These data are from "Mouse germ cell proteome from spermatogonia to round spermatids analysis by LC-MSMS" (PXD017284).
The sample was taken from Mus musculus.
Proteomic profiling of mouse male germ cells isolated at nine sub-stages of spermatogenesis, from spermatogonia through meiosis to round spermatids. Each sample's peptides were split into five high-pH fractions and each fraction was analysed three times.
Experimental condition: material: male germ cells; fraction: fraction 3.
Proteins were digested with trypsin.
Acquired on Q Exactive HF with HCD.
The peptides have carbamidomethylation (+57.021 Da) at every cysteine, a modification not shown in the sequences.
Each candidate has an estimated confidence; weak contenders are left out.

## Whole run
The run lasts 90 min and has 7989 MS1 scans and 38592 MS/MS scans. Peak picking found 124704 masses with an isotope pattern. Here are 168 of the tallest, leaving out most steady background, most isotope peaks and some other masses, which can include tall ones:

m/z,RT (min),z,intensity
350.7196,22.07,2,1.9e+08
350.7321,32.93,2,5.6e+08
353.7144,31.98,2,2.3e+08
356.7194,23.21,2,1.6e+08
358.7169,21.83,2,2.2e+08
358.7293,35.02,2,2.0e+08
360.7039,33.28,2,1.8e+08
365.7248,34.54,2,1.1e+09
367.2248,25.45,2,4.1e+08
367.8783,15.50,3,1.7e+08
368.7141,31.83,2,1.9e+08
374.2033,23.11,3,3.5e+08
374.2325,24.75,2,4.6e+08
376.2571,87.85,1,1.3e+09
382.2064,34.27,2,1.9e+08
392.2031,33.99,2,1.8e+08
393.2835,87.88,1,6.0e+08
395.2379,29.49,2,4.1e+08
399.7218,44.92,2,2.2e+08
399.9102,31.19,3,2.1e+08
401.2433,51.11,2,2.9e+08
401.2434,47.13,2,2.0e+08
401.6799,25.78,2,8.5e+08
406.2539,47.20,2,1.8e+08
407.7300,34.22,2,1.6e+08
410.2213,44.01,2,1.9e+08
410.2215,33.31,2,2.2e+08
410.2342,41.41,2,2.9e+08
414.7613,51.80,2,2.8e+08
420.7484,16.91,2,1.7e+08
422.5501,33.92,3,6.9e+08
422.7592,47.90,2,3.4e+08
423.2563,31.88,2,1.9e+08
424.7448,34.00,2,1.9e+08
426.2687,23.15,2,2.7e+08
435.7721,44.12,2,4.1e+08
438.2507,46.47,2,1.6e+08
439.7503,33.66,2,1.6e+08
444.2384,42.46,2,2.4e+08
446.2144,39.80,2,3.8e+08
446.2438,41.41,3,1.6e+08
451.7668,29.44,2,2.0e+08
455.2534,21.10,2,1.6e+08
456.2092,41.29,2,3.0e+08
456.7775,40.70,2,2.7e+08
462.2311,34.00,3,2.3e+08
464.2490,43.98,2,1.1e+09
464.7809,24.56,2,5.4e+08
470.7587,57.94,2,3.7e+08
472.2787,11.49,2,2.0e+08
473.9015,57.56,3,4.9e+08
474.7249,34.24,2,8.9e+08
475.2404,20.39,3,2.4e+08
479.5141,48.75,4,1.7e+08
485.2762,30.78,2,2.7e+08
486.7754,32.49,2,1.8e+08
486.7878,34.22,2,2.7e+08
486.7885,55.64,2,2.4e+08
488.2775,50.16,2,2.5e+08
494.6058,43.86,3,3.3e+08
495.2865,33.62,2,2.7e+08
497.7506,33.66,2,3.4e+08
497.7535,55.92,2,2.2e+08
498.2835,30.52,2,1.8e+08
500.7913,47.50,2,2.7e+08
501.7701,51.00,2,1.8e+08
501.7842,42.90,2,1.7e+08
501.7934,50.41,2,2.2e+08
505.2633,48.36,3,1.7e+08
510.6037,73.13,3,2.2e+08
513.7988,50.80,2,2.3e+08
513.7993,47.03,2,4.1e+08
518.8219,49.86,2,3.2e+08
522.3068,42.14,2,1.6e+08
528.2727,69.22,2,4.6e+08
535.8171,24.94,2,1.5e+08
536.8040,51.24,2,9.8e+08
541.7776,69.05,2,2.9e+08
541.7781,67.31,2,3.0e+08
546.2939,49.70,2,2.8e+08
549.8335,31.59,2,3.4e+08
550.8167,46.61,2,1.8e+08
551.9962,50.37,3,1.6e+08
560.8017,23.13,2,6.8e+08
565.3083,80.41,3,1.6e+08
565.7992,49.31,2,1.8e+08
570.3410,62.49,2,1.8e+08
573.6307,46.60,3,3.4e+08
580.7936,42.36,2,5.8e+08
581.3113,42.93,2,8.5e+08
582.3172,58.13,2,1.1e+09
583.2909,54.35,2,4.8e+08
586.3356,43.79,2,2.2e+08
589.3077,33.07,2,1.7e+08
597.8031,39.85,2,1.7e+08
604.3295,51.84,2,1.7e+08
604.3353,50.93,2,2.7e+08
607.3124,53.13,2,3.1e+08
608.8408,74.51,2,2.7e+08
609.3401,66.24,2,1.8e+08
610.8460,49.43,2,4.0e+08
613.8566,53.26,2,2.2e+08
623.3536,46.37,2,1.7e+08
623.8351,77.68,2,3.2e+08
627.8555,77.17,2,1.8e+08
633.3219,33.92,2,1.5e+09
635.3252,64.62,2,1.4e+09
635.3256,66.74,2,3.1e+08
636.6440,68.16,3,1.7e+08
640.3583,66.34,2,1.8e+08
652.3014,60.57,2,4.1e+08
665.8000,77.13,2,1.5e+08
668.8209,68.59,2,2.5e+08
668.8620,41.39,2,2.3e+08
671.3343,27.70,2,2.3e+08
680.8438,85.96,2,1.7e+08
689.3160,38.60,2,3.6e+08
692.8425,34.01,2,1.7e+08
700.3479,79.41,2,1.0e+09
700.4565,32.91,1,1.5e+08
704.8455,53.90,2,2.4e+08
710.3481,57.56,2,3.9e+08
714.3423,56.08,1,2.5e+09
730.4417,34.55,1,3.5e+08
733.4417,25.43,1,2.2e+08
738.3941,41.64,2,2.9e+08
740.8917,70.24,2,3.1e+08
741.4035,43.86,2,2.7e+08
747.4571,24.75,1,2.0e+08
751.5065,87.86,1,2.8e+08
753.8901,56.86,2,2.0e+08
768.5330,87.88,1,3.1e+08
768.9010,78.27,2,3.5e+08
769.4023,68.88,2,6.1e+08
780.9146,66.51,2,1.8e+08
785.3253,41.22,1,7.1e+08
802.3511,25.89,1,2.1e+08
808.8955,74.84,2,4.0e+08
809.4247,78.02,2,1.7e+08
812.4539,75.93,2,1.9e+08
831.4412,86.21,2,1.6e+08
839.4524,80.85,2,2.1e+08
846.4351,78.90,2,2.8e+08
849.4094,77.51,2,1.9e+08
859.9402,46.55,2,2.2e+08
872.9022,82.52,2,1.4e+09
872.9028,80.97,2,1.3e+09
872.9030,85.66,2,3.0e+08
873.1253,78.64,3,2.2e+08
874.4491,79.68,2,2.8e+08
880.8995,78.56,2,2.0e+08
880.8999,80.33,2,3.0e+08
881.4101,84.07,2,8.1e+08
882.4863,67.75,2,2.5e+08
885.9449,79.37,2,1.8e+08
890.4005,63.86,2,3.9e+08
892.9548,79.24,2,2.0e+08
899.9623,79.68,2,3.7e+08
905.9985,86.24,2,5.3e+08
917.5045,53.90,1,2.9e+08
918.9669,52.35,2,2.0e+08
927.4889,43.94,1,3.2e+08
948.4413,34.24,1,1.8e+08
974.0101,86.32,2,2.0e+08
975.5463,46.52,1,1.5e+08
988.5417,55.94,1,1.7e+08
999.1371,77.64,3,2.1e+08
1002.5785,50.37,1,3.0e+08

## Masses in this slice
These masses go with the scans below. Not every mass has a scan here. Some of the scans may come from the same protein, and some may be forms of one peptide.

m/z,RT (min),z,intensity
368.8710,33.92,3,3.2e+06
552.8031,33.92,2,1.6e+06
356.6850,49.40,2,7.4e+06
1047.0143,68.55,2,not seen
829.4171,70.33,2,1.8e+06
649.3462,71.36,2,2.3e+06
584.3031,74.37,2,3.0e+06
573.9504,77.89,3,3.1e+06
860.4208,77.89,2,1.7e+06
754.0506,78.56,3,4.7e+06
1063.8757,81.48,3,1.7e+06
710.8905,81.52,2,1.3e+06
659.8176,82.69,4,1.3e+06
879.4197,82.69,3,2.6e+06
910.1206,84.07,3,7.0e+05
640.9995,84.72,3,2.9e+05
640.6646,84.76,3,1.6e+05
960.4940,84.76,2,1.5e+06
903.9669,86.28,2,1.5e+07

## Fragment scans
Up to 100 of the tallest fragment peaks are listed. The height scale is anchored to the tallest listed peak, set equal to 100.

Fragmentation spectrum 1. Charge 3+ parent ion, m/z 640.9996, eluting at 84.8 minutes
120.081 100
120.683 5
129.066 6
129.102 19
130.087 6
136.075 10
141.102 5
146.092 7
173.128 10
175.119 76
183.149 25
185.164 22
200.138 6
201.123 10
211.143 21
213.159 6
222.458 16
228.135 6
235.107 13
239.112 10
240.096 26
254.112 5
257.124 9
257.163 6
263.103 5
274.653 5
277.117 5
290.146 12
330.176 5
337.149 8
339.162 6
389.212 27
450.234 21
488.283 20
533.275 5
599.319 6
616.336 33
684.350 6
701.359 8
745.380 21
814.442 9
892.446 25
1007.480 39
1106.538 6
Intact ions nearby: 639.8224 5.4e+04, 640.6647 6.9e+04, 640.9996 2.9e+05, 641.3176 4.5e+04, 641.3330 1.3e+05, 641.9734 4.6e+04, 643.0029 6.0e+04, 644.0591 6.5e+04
Proposed sequence: QQPLFSLVDFEQVVDR as its M+1 isotope 99%
From: Gamma-tubulin complex component 4 (Tubgcp4, Q9D4F8)
Annotation: 120.08 imm F; 173.13 internal SL-CO; 175.12 y1; 183.15 internal PL-CO; 185.16 internal LV-CO; 200.14 internal QV-CO; 201.12 internal SL; 211.14 internal PL; 213.16 internal LV; 228.14 internal QV; 235.11 internal FS; 239.11 b2-H2O; 240.10 b2-NH3; 257.12 b2; 263.10 internal DF; 277.12 internal FE; 290.15 y2; 337.15 b3-NH3; 389.21 y3; 450.23 b4-NH3; 488.28 y4; 599.32 y5-NH3; 616.34 y5; 701.36 b6; 745.38 y6; 814.44 b7; 892.45 y7; 1007.48 y8; 1106.54 y9

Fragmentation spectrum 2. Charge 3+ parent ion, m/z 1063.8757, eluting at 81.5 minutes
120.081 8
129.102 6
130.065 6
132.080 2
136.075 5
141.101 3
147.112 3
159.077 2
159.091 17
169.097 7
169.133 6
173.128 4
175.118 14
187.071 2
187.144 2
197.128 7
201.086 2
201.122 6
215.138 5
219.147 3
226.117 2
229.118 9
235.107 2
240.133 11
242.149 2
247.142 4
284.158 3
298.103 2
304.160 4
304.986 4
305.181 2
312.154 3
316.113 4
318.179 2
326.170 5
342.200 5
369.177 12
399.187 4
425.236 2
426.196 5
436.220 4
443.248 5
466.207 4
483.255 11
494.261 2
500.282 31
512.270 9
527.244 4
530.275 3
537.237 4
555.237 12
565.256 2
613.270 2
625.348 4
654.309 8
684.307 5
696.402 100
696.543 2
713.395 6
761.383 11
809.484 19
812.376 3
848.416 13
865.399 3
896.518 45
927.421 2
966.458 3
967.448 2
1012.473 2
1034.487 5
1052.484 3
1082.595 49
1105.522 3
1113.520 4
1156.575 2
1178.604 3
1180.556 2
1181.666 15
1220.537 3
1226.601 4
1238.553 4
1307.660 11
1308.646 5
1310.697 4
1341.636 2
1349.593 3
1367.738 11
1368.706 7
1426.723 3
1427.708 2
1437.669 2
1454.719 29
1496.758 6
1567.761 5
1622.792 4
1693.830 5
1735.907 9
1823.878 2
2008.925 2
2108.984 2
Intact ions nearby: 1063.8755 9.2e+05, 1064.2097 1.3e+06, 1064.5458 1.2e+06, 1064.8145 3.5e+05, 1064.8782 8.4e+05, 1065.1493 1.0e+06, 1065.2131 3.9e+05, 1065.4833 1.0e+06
Proposed sequence: LDITSLQAAQHEFPAAEGEVWSLPVPVER 99%
From: a variant or close relative of Katanin p60 ATPase-containing subunit A1 (Katna1, Q9WV86)
Annotation: 120.08 imm F; 141.10 internal PA-CO; 159.08 internal EG-CO; 159.09 imm W; 169.10 internal PA; 169.13 internal PV-CO; 175.12 y1; 187.07 internal EG; 187.14 internal IT-CO; 197.13 internal PV; 201.09 internal AE; 201.12 a2; 215.14 internal IT; 229.12 b2; 240.13 internal PAA; 242.15 internal LQ; 298.10 internal EGE-H2O; 304.16 y2; 316.11 internal EGE; 326.17 internal PVE; 342.20 b3; 369.18 internal PAAE; 425.24 b4-H2O; 426.20 internal PAAEG; 443.25 b4; 483.26 y4-NH3; 500.28 y4; 512.27 b5-H2O; 530.28 b5; 555.24 internal PAAEGE; 625.35 b6-H2O; 696.40 y6; 809.48 y7; 896.52 y8; 1082.60 y9; 1178.60 b11; 1181.67 y10; 1307.66 b12; 1310.70 y11; 1367.74 y12; 1426.72 a13; 1454.72 b13; 1496.76 y13; 1622.79 b15; 1693.83 b16; 1735.91 y16; 2008.93 b19

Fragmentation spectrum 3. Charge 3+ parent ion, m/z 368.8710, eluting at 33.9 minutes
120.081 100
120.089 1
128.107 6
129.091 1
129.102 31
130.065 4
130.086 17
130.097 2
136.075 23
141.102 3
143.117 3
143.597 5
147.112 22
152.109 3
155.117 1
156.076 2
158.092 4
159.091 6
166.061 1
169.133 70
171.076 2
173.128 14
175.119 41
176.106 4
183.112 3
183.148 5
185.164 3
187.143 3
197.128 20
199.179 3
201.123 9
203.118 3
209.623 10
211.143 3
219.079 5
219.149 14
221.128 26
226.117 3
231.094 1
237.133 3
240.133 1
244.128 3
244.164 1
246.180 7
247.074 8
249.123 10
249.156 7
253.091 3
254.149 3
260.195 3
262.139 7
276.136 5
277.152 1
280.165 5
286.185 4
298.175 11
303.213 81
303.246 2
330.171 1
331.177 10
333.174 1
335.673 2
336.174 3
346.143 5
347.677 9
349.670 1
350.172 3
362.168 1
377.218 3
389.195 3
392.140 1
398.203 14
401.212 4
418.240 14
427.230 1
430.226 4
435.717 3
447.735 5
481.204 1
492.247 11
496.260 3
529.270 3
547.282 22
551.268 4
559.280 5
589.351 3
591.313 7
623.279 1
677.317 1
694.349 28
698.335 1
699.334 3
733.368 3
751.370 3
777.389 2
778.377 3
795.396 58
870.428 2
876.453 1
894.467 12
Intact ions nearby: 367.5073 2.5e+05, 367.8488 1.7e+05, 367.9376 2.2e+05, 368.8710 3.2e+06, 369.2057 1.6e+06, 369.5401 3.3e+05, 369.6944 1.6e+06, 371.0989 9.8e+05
Proposed sequence: LPVTFEDKR 99%
From: Intersectin-2 (Itsn2, Q9Z0R6)
Annotation: 120.08 imm F; 143.60 y2-NH3(2+); 152.11 y2(2+); 158.09 y1-NH3; 169.13 internal PV-CO; 173.13 internal VT-CO; 175.12 y1; 183.11 internal VT-H2O; 183.15 a2; 197.13 internal PV; 201.12 internal VT; 209.62 y3(2+); 211.14 b2; 221.13 internal TF-CO; 244.13 internal DK; 249.12 internal TF; 280.17 internal PVT-H2O; 286.19 y2-NH3; 298.18 internal PVT; 303.21 y2; 331.18 y8(3+); 347.68 y5(2+); 389.20 y6-H2O(2+); 398.20 y6(2+); 401.21 y3-NH3; 418.24 y3; 447.74 y7(2+); 496.26 y8(2+); 529.27 y4-H2O; 547.28 y4; 677.32 y5-NH3; 694.35 y5; 777.39 y6-H2O; 778.38 y6-NH3; 795.40 y6; 876.45 y7-H2O; 894.47 y7

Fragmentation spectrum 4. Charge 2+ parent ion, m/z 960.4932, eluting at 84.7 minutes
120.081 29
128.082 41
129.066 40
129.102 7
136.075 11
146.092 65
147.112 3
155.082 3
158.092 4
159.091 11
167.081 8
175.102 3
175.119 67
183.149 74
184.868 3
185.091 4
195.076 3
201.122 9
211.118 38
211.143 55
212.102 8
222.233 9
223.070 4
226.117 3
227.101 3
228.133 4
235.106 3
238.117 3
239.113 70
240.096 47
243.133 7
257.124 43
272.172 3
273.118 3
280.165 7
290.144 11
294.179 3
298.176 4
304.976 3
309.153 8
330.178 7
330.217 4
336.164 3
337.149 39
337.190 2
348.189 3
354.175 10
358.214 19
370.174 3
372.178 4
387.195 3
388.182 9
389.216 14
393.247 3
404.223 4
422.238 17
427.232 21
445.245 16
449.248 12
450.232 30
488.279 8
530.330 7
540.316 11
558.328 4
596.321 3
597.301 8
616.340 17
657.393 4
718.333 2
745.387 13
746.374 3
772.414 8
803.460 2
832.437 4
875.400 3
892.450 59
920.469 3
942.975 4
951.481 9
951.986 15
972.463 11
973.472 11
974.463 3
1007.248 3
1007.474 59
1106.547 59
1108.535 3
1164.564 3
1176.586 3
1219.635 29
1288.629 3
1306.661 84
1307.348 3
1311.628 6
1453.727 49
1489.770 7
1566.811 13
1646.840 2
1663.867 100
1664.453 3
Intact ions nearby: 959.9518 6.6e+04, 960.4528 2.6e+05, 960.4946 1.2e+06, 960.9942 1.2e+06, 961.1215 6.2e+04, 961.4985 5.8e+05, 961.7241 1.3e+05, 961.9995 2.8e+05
Proposed sequence: QQPLFSLVDFEQVVDR 99%
From: Gamma-tubulin complex component 4 (Tubgcp4, Q9D4F8)
Annotation: 120.08 imm F; 158.09 y1-NH3; 175.12 y1; 183.15 internal PL-CO; 201.12 internal SL; 211.14 internal PL; 226.12 internal QP; 228.13 internal QV; 235.11 internal FS; 239.11 b2-H2O; 240.10 b2-NH3; 257.12 b2; 273.12 y2-NH3; 290.14 y2; 330.18 internal LFS-H2O; 336.16 b3-H2O; 337.15 b3-NH3; 348.19 internal LFS; 354.18 b3; 358.21 internal PLF; 389.22 y3; 445.25 internal PLFS; 449.25 b4-H2O; 450.23 b4-NH3; 488.28 y4; 558.33 internal PLFSL; 596.32 b5-H2O; 597.30 b5-NH3; 616.34 y5; 657.39 internal PLFSLV; 745.39 y6; 832.44 y14(2+); 892.45 y7; 951.48 precursor-H2O(2+); 951.99 precursor-NH3(2+); 1007.47 y8; 1106.55 y9; 1219.64 y10; 1306.66 y11; 1453.73 y12; 1566.81 y13; 1646.84 y14-NH3; 1663.87 y14

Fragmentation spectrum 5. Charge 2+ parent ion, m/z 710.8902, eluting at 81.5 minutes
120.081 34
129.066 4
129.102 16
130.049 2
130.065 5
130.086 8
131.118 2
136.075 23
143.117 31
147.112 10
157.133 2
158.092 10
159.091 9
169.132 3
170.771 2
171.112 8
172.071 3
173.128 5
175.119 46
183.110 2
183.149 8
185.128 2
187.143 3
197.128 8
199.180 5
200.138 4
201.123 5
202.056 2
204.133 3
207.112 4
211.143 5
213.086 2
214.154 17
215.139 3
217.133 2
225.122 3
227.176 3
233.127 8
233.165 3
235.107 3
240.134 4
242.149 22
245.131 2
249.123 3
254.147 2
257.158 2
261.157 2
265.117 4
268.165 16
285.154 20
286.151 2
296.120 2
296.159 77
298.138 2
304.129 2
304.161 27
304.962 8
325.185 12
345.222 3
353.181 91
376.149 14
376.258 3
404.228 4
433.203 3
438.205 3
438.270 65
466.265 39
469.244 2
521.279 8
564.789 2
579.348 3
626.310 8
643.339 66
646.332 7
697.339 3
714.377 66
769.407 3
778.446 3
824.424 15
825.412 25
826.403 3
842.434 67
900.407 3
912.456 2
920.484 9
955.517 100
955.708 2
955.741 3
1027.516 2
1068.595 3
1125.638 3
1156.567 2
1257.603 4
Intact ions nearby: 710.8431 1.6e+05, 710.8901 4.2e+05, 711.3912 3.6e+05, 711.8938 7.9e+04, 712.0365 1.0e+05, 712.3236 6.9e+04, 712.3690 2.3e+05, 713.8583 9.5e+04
Proposed sequence: [-17.0265]-QLAGILQAPLEER 99%
From: Vacuolar protein-sorting-associated protein 36 (Vps36, Q91XD6)
Annotation: 129.07 internal AG; 143.12 internal GI-CO; 157.13 internal LA-CO; 158.09 y1-NH3; 171.11 internal GI; 175.12 y1; 183.15 internal PL-CO; 185.13 internal LA; 197.13 a2; 199.18 internal IL-CO; 207.11 b2-H2O; 211.14 internal PL; 214.15 internal LQ-CO; 225.12 b2; 227.18 internal IL; 242.15 internal LQ; 268.17 a3; 286.15 y2-H2O; 296.16 b3; 304.16 y2; 325.19 a4; 353.18 b4; 433.20 y3; 438.27 a5; 466.27 b5; 579.35 b6; 626.31 y5-NH3; 643.34 y5; 714.38 y6; 778.45 b8; 824.42 y7-H2O; 825.41 y7-NH3; 842.43 y7; 955.52 y8; 1068.60 y9

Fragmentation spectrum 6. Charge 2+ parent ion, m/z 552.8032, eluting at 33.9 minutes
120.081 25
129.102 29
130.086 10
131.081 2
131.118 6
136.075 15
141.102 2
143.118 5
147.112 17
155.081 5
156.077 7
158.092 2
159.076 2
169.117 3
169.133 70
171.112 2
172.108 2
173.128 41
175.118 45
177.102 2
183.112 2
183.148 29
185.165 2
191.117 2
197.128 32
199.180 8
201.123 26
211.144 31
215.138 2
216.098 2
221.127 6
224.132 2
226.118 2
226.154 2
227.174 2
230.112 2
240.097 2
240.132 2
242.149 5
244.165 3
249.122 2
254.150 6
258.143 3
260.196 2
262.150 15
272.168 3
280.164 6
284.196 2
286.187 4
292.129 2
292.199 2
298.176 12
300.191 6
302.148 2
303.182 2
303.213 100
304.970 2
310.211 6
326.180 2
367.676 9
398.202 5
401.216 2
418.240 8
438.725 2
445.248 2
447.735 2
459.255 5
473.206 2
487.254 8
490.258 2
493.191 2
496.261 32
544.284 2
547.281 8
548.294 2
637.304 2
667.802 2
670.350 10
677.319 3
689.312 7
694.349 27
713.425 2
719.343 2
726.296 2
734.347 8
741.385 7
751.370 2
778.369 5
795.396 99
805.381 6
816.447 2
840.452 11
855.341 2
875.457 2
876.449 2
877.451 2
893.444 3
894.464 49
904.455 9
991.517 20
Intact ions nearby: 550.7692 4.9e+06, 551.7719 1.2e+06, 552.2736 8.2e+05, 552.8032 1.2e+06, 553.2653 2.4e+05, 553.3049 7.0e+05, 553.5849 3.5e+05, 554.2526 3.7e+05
Same neutral mass as scan 3, at another charge and at about the same time. The peaks in common include that scan's y3, y4, y5, y6, y6(2+), y7, y7(2+) and y8(2+).
Proposed sequence: LPVTFEDKR 99%
From: Intersectin-2 (Itsn2, Q9Z0R6)
Annotation: 120.08 imm F; 158.09 y1-NH3; 169.13 internal PV-CO; 173.13 internal VT-CO; 175.12 y1; 183.11 internal VT-H2O; 183.15 a2; 197.13 internal PV; 201.12 internal VT; 211.14 b2; 221.13 internal TF-CO; 249.12 internal TF; 280.16 internal PVT-H2O; 286.19 y2-NH3; 292.20 b3-H2O; 298.18 internal PVT; 303.21 y2; 310.21 b3; 398.20 y6(2+); 401.22 y3-NH3; 418.24 y3; 447.74 y7(2+); 487.25 y8-H2O(2+); 493.19 internal TFED; 496.26 y8(2+); 547.28 y4; 677.32 y5-NH3; 689.31 internal PVTFED; 694.35 y5; 778.37 y6-NH3; 795.40 y6; 876.45 y7-H2O; 877.45 y7-H2O iso1; 894.46 y7; 991.52 y8

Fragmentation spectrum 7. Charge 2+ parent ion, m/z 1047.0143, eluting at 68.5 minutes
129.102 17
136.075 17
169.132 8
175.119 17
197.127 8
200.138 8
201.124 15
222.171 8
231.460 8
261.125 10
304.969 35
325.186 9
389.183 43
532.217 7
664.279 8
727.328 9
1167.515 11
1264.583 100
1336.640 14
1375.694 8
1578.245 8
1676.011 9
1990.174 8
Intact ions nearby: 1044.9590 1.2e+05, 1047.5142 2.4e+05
Proposed sequence: IM[+15.9949]QLLDVPPGEESGGYMIK 60%
From: Phenylalanine--tRNA ligase beta subunit (Farsb, Q9WUA2), if the peptide is right
Annotation: 129.10 y1-H2O; 136.08 imm Y; 197.13 b2-CH4SO; 261.13 b2; 325.19 b3-CH4SO; 389.18 b3; 1167.52 y11; 1264.58 y12

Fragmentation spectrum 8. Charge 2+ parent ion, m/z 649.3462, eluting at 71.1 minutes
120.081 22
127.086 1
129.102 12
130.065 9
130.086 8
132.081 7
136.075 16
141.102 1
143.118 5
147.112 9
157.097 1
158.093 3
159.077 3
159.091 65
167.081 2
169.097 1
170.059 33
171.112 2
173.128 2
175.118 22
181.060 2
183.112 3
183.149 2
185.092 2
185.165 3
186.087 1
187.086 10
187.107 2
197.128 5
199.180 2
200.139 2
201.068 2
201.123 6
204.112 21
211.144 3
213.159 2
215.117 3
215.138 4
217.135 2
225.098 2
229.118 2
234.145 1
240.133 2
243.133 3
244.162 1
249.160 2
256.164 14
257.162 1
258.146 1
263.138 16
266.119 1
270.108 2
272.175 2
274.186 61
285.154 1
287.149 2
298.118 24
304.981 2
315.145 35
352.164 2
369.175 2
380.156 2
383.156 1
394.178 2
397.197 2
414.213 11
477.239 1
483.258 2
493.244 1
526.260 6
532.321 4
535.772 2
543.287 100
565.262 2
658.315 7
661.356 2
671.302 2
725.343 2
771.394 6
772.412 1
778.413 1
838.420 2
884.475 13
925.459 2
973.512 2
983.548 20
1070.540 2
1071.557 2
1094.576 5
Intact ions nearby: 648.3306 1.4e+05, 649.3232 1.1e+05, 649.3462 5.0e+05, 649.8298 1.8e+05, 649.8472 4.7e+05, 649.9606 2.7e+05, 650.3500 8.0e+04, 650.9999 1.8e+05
Proposed sequence: WQVLLDPGDVR 99%
From: Testis-expressed protein 19.2 (Tex19.2, Q9D5S1)
Annotation: 158.09 y1-NH3; 159.09 imm W; 175.12 y1; 185.17 internal VL-CO; 201.12 internal LD-CO; 213.16 internal VL; 229.12 internal LD; 257.16 y2-NH3; 263.14 y5-H2O(2+); 270.11 internal DPG; 274.19 y2; 287.15 a2; 298.12 b2-NH3; 315.15 b2; 369.18 internal PGDV; 414.21 b3; 526.26 y5-NH3; 543.29 y5; 658.32 y6; 771.39 y7; 884.48 y8; 983.55 y9; 1094.58 y10-NH3

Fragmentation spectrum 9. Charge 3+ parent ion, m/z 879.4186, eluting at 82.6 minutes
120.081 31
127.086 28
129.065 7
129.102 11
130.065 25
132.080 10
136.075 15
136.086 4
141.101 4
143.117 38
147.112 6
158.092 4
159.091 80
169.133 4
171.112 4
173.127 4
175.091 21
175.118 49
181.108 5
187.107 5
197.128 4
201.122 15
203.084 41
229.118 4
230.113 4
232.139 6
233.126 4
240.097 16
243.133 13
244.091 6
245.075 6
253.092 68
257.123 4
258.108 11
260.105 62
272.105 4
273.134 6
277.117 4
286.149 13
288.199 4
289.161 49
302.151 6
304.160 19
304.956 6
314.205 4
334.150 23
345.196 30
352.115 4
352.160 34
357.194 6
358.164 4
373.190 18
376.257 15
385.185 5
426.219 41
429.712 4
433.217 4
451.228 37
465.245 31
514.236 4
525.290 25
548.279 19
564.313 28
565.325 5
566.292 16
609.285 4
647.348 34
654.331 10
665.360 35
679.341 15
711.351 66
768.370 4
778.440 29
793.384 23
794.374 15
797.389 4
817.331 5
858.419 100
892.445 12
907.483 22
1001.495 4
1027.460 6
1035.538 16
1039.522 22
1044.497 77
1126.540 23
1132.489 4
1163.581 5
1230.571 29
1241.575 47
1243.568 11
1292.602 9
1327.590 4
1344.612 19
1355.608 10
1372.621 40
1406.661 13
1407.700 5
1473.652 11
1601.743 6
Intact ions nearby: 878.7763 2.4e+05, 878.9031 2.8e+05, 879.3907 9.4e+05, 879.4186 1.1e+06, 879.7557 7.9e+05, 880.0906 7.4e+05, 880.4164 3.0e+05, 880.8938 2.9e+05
Proposed sequence: HDVITVLEQQENWWFGEVHGGR 99%
From: Intersectin-2 (Itsn2, Q9Z0R6)
Annotation: 120.08 imm F; 158.09 y1-NH3; 159.09 imm W; 173.13 internal TV-CO; 175.12 y1; 201.12 internal TV; 229.12 internal EV; 230.11 internal EQ-CO; 232.14 y2; 233.13 b4(2+); 240.10 internal EQ-H2O; 243.13 internal LE; 244.09 internal EN; 253.09 b2; 257.12 internal QQ; 258.11 internal EQ; 289.16 y3; 314.21 internal VIT; 334.15 b3-H2O; 352.16 b3; 426.22 y4; 429.71 y8(2+); 465.25 b4; 514.24 y9-NH3(2+); 525.29 y5; 548.28 b5-H2O; 566.29 b5; 647.35 b6-H2O; 654.33 y6; 665.36 b6; 711.35 y7; 778.44 b7; 858.42 y8; 907.48 b8; 1027.46 y9-NH3; 1035.54 b9; 1044.50 y9; 1230.57 y10; 1241.58 y21-NH3(2+); 1327.59 y11-NH3; 1344.61 y11; 1473.65 y12

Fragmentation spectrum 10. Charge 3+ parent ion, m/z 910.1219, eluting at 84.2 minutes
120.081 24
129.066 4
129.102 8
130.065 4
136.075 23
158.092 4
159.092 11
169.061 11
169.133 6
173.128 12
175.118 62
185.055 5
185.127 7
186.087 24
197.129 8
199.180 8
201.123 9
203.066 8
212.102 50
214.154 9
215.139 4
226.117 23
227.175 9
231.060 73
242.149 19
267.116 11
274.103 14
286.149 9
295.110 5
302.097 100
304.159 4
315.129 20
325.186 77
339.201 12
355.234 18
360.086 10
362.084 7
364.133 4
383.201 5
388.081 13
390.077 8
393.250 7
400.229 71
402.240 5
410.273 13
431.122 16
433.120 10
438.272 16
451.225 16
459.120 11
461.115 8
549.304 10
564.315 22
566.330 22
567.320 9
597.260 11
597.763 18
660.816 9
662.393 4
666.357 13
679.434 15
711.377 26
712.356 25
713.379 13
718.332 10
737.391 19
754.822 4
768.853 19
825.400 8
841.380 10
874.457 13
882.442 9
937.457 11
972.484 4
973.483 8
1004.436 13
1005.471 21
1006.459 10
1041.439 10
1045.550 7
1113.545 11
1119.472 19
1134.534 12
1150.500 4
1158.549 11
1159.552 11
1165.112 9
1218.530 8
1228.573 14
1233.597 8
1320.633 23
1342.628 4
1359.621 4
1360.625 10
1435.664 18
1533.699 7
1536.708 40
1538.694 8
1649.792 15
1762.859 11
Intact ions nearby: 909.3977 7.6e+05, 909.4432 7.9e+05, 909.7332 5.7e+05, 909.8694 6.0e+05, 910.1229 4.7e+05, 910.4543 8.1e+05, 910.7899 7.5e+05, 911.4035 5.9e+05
Proposed sequence: DDAVPNLIQLITN[+0.9840]SVEMHAYTVQR 99%
From: AP-1 complex subunit gamma-1 (Ap1g1, P22892)
Annotation: 136.08 imm Y; 158.09 y1-NH3; 175.12 y1; 203.07 a2; 231.06 b2; 274.10 a3; 286.15 y2-NH3; 302.10 b3; 325.19 internal PNL; 355.23 internal LIQ; 402.24 y3; 438.27 internal PNLI; 566.33 internal PNLIQ; 660.82 y11(2+); 666.36 y5; 718.33 y12(2+); 737.39 y6; 768.85 y13(2+); 825.40 y14(2+); 874.46 y7; 937.46 y16-NH3(2+); 1113.55 b20(2+); 1134.53 y9; 1233.60 y10; 1320.63 y11; 1435.66 y12; 1536.71 y13; 1649.79 y14; 1762.86 y15

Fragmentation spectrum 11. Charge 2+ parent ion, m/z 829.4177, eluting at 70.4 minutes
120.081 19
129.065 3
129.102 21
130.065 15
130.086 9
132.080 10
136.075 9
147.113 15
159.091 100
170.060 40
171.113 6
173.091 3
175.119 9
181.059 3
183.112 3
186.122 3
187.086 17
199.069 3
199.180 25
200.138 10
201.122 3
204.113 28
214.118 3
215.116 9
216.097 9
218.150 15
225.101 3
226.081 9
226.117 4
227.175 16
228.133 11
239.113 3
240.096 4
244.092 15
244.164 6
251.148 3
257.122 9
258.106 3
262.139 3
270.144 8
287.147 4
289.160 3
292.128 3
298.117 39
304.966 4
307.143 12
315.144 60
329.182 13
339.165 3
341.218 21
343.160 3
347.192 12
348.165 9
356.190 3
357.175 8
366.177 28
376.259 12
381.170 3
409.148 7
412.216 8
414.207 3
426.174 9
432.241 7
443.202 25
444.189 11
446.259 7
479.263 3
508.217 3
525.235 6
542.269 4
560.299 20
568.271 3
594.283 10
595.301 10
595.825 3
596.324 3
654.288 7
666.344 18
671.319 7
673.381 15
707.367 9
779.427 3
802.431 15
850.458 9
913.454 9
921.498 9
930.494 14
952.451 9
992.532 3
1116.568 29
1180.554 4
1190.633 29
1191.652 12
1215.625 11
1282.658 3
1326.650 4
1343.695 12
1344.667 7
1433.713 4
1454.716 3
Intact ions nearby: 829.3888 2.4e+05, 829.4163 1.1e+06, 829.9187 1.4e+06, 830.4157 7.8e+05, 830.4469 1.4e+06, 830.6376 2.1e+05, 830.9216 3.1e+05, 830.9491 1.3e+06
Proposed sequence: WQQVWQEINVEAK 99%
From: Katanin p60 ATPase-containing subunit A1 (Katna1, Q9WV86)
Annotation: 129.10 y1-H2O; 130.09 y1-NH3; 147.11 y1; 159.09 imm W; 186.12 internal NV-CO; 200.14 y2-H2O; 201.12 y2-NH3; 214.12 internal NV; 218.15 y2; 228.13 internal QV; 240.10 internal QE-H2O; 257.12 internal QQ; 258.11 internal QE; 287.15 a2; 298.12 b2-NH3; 315.14 b2; 329.18 y3-H2O; 339.17 internal EIN-H2O; 343.16 internal NVE; 347.19 y3; 356.19 internal QQV; 357.18 internal EIN; 426.17 b3-NH3; 443.20 b3; 444.19 internal WQE; 446.26 y4; 542.27 b4; 560.30 y5; 673.38 y6; 802.43 y7; 913.45 y8-NH3; 930.49 y8; 1116.57 y9; 1215.63 y10; 1326.65 y11-NH3; 1343.70 y11; 1454.72 y12-NH3

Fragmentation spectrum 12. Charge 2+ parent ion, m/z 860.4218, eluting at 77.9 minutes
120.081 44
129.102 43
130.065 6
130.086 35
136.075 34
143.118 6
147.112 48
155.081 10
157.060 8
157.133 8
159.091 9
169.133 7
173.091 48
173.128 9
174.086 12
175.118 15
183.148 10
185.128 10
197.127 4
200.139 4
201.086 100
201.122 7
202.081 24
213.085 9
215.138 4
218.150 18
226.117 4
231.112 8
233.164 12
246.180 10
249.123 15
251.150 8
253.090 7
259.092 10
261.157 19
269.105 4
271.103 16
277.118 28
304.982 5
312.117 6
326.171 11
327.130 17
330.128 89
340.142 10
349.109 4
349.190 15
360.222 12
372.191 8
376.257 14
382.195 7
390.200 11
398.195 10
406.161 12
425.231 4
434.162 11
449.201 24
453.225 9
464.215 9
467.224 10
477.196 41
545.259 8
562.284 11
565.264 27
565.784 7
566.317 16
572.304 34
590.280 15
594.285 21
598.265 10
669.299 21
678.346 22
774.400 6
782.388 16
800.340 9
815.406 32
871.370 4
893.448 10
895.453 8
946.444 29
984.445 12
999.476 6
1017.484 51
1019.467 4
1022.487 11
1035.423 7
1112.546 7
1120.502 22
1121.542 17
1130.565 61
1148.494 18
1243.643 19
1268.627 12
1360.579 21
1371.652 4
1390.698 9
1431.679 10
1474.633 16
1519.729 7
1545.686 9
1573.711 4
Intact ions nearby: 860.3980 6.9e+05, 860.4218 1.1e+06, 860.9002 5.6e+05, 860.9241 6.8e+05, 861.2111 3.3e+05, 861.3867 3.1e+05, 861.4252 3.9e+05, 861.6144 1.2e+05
Proposed sequence: AEEFILAMHLTDMAK 99%
From: Intersectin-2 (Itsn2, Q9Z0R6)
Annotation: 120.08 imm F; 129.10 y1-H2O; 130.09 y1-NH3; 147.11 y1; 157.13 internal LA-CO; 173.09 a2; 185.13 internal LA; 197.13 internal LT-H2O; 200.14 y2-H2O; 201.09 b2; 201.12 y2-NH3; 215.14 internal LT; 218.15 y2; 233.16 internal FI-CO; 249.12 internal EF-CO; 251.15 internal HL; 259.09 internal EE; 261.16 internal FI; 269.11 internal MH; 277.12 internal EF; 312.12 b3-H2O; 330.13 b3; 340.14 internal AMH; 349.19 y3; 372.19 internal EFI-H2O; 390.20 internal EFI; 406.16 internal EEF; 449.20 a4; 453.23 internal LAMH; 464.22 y4; 467.22 internal HLTD; 477.20 b4; 562.28 a5; 565.26 y5; 565.78 y10(2+); 590.28 b5; 678.35 y6; 774.40 b7; 815.41 y7; 946.44 y8; 999.48 y9-H2O; 1017.48 y9; 1112.55 y10-H2O; 1130.57 y10; 1243.64 y11; 1371.65 b12

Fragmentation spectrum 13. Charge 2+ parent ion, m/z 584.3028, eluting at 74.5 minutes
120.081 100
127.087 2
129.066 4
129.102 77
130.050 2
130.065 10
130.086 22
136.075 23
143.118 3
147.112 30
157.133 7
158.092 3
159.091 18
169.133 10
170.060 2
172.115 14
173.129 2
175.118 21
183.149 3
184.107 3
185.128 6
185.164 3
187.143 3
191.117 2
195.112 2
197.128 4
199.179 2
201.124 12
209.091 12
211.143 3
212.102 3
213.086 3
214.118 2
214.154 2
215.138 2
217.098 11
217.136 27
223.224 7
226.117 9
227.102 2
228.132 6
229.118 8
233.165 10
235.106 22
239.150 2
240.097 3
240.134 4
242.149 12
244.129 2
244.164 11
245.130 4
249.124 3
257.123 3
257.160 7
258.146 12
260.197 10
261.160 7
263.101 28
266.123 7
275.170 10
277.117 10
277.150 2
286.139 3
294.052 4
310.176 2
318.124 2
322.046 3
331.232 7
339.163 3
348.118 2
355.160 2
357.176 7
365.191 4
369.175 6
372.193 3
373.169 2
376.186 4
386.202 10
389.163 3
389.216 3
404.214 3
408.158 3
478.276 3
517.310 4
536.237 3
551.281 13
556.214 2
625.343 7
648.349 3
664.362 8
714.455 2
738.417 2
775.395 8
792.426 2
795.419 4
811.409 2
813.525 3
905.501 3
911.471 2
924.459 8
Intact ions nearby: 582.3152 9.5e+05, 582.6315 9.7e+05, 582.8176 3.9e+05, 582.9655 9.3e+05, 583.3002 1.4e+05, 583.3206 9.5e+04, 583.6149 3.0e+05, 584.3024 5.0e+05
Proposed sequence: FDLQLFEQK 99%
From: Intersectin-2 (Itsn2, Q9Z0R6)
Annotation: 120.08 imm F; 129.10 y1-H2O; 130.09 y1-NH3; 147.11 y1; 235.11 a2; 257.16 y2-H2O; 258.15 y2-NH3; 263.10 b2; 275.17 y2; 357.18 internal DLQ; 376.19 b3; 386.20 y3-H2O; 389.22 internal QLF; 404.21 y3; 551.28 y4; 664.36 y5; 775.40 y6-NH3; 792.43 y6; 905.50 y7

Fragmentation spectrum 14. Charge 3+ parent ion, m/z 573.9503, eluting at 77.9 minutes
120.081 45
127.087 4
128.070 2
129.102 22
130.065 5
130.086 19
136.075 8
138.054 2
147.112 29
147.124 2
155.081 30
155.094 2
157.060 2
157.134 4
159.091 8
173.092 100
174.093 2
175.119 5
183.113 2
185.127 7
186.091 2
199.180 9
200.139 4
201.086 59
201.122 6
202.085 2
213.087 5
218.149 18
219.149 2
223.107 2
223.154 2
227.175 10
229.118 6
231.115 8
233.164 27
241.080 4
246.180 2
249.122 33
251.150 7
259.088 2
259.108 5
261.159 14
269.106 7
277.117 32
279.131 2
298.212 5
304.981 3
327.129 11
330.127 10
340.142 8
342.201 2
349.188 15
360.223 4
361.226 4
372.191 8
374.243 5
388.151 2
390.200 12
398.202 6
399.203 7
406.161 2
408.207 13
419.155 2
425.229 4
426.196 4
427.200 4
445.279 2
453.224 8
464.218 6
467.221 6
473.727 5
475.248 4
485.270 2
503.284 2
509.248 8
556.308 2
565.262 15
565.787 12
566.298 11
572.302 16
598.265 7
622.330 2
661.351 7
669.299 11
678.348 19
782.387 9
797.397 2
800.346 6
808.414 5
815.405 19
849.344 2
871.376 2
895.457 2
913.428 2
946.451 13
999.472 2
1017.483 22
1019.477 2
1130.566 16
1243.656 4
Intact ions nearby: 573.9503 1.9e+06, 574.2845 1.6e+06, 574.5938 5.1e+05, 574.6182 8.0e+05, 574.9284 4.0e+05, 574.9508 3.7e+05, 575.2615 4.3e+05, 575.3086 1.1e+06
Same neutral mass as scan 12, in a different charge state and at about the same time. Recurring here: that scan's y5, y6, y7, y8, y9, y10, y10(2+) and y11.
Proposed sequence: AEEFILAMHLTDMAK 99%
From: Intersectin-2 (Itsn2, Q9Z0R6)
Annotation: 120.08 imm F; 129.10 y1-H2O; 130.09 y1-NH3; 147.11 y1; 157.13 internal LA-CO; 173.09 a2; 174.09 a2 iso1; 185.13 internal LA; 199.18 internal IL-CO; 200.14 y2-H2O; 201.09 b2; 201.12 y2-NH3; 218.15 y2; 223.15 internal HL-CO; 227.18 internal IL; 233.16 internal FI-CO; 249.12 internal EF-CO; 251.15 internal HL; 259.11 internal EF-H2O; 261.16 internal FI; 269.11 internal MH; 277.12 internal EF; 298.21 internal ILA; 330.13 b3; 340.14 internal AMH; 349.19 y3; 372.19 internal EFI-H2O; 374.24 internal FIL; 388.15 internal EEF-H2O; 390.20 internal EFI; 399.20 y7-H2O(2+); 406.16 internal EEF; 408.21 y7(2+); 419.16 internal TDMA; 445.28 internal FILA; 453.22 internal LAMH; 464.22 y4; 467.22 internal HLTD; 473.73 y8(2+); 503.28 internal EFIL; 509.25 y9(2+); 565.26 y5; 565.79 y10(2+); 622.33 y11(2+); 678.35 y6; 797.40 y7-H2O; 815.41 y7; 946.45 y8; 999.47 y9-H2O; 1017.48 y9; 1130.57 y10; 1243.66 y11

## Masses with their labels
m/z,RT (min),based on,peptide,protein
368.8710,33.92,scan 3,LPVTFEDKR,Itsn2
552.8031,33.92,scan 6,LPVTFEDKR,Itsn2
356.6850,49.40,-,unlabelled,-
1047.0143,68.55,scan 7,IM[+15.9949]QLLDVPPGEESGGYMIK (uncertain),"Farsb, if the peptide is right"
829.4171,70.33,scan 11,WQQVWQEINVEAK,Katna1
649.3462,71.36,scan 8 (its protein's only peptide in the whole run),WQVLLDPGDVR,Tex19.2 (rests on one peptide)
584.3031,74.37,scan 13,FDLQLFEQK,Itsn2
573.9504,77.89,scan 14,AEEFILAMHLTDMAK,Itsn2
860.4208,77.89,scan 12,AEEFILAMHLTDMAK,Itsn2
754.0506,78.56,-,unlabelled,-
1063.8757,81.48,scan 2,LDITSLQAAQHEFPAAEGEVWSLPVPVER,a variant or close relative of Katna1
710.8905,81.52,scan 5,[-17.0265]-QLAGILQAPLEER,Vps36
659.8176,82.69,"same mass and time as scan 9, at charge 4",HDVITVLEQQENWWFGEVHGGR,Itsn2
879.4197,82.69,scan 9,HDVITVLEQQENWWFGEVHGGR,Itsn2
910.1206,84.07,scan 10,DDAVPNLIQLITN[+0.9840]SVEMHAYTVQR,Ap1g1
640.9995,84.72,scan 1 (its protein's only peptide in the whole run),QQPLFSLVDFEQVVDR as its M+1 isotope,Tubgcp4 (rests on one peptide)
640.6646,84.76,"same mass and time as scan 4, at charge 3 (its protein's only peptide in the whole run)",QQPLFSLVDFEQVVDR,Tubgcp4 (rests on one peptide)
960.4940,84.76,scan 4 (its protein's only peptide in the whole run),QQPLFSLVDFEQVVDR,Tubgcp4 (rests on one peptide)
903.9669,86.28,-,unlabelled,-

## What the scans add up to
- Scans 2 and 11: 2 peptides of Katanin p60 ATPase-containing subunit A1 (Katna1, Q9WV86) or of its close relatives.
- Scans 3, 6, 9, 12, 13 and 14: 4 peptides of Intersectin-2 (Itsn2, Q9Z0R6). These scans cover residues 300-314, 360-368, 876-897 and 1648-1656 of its 1659 residues.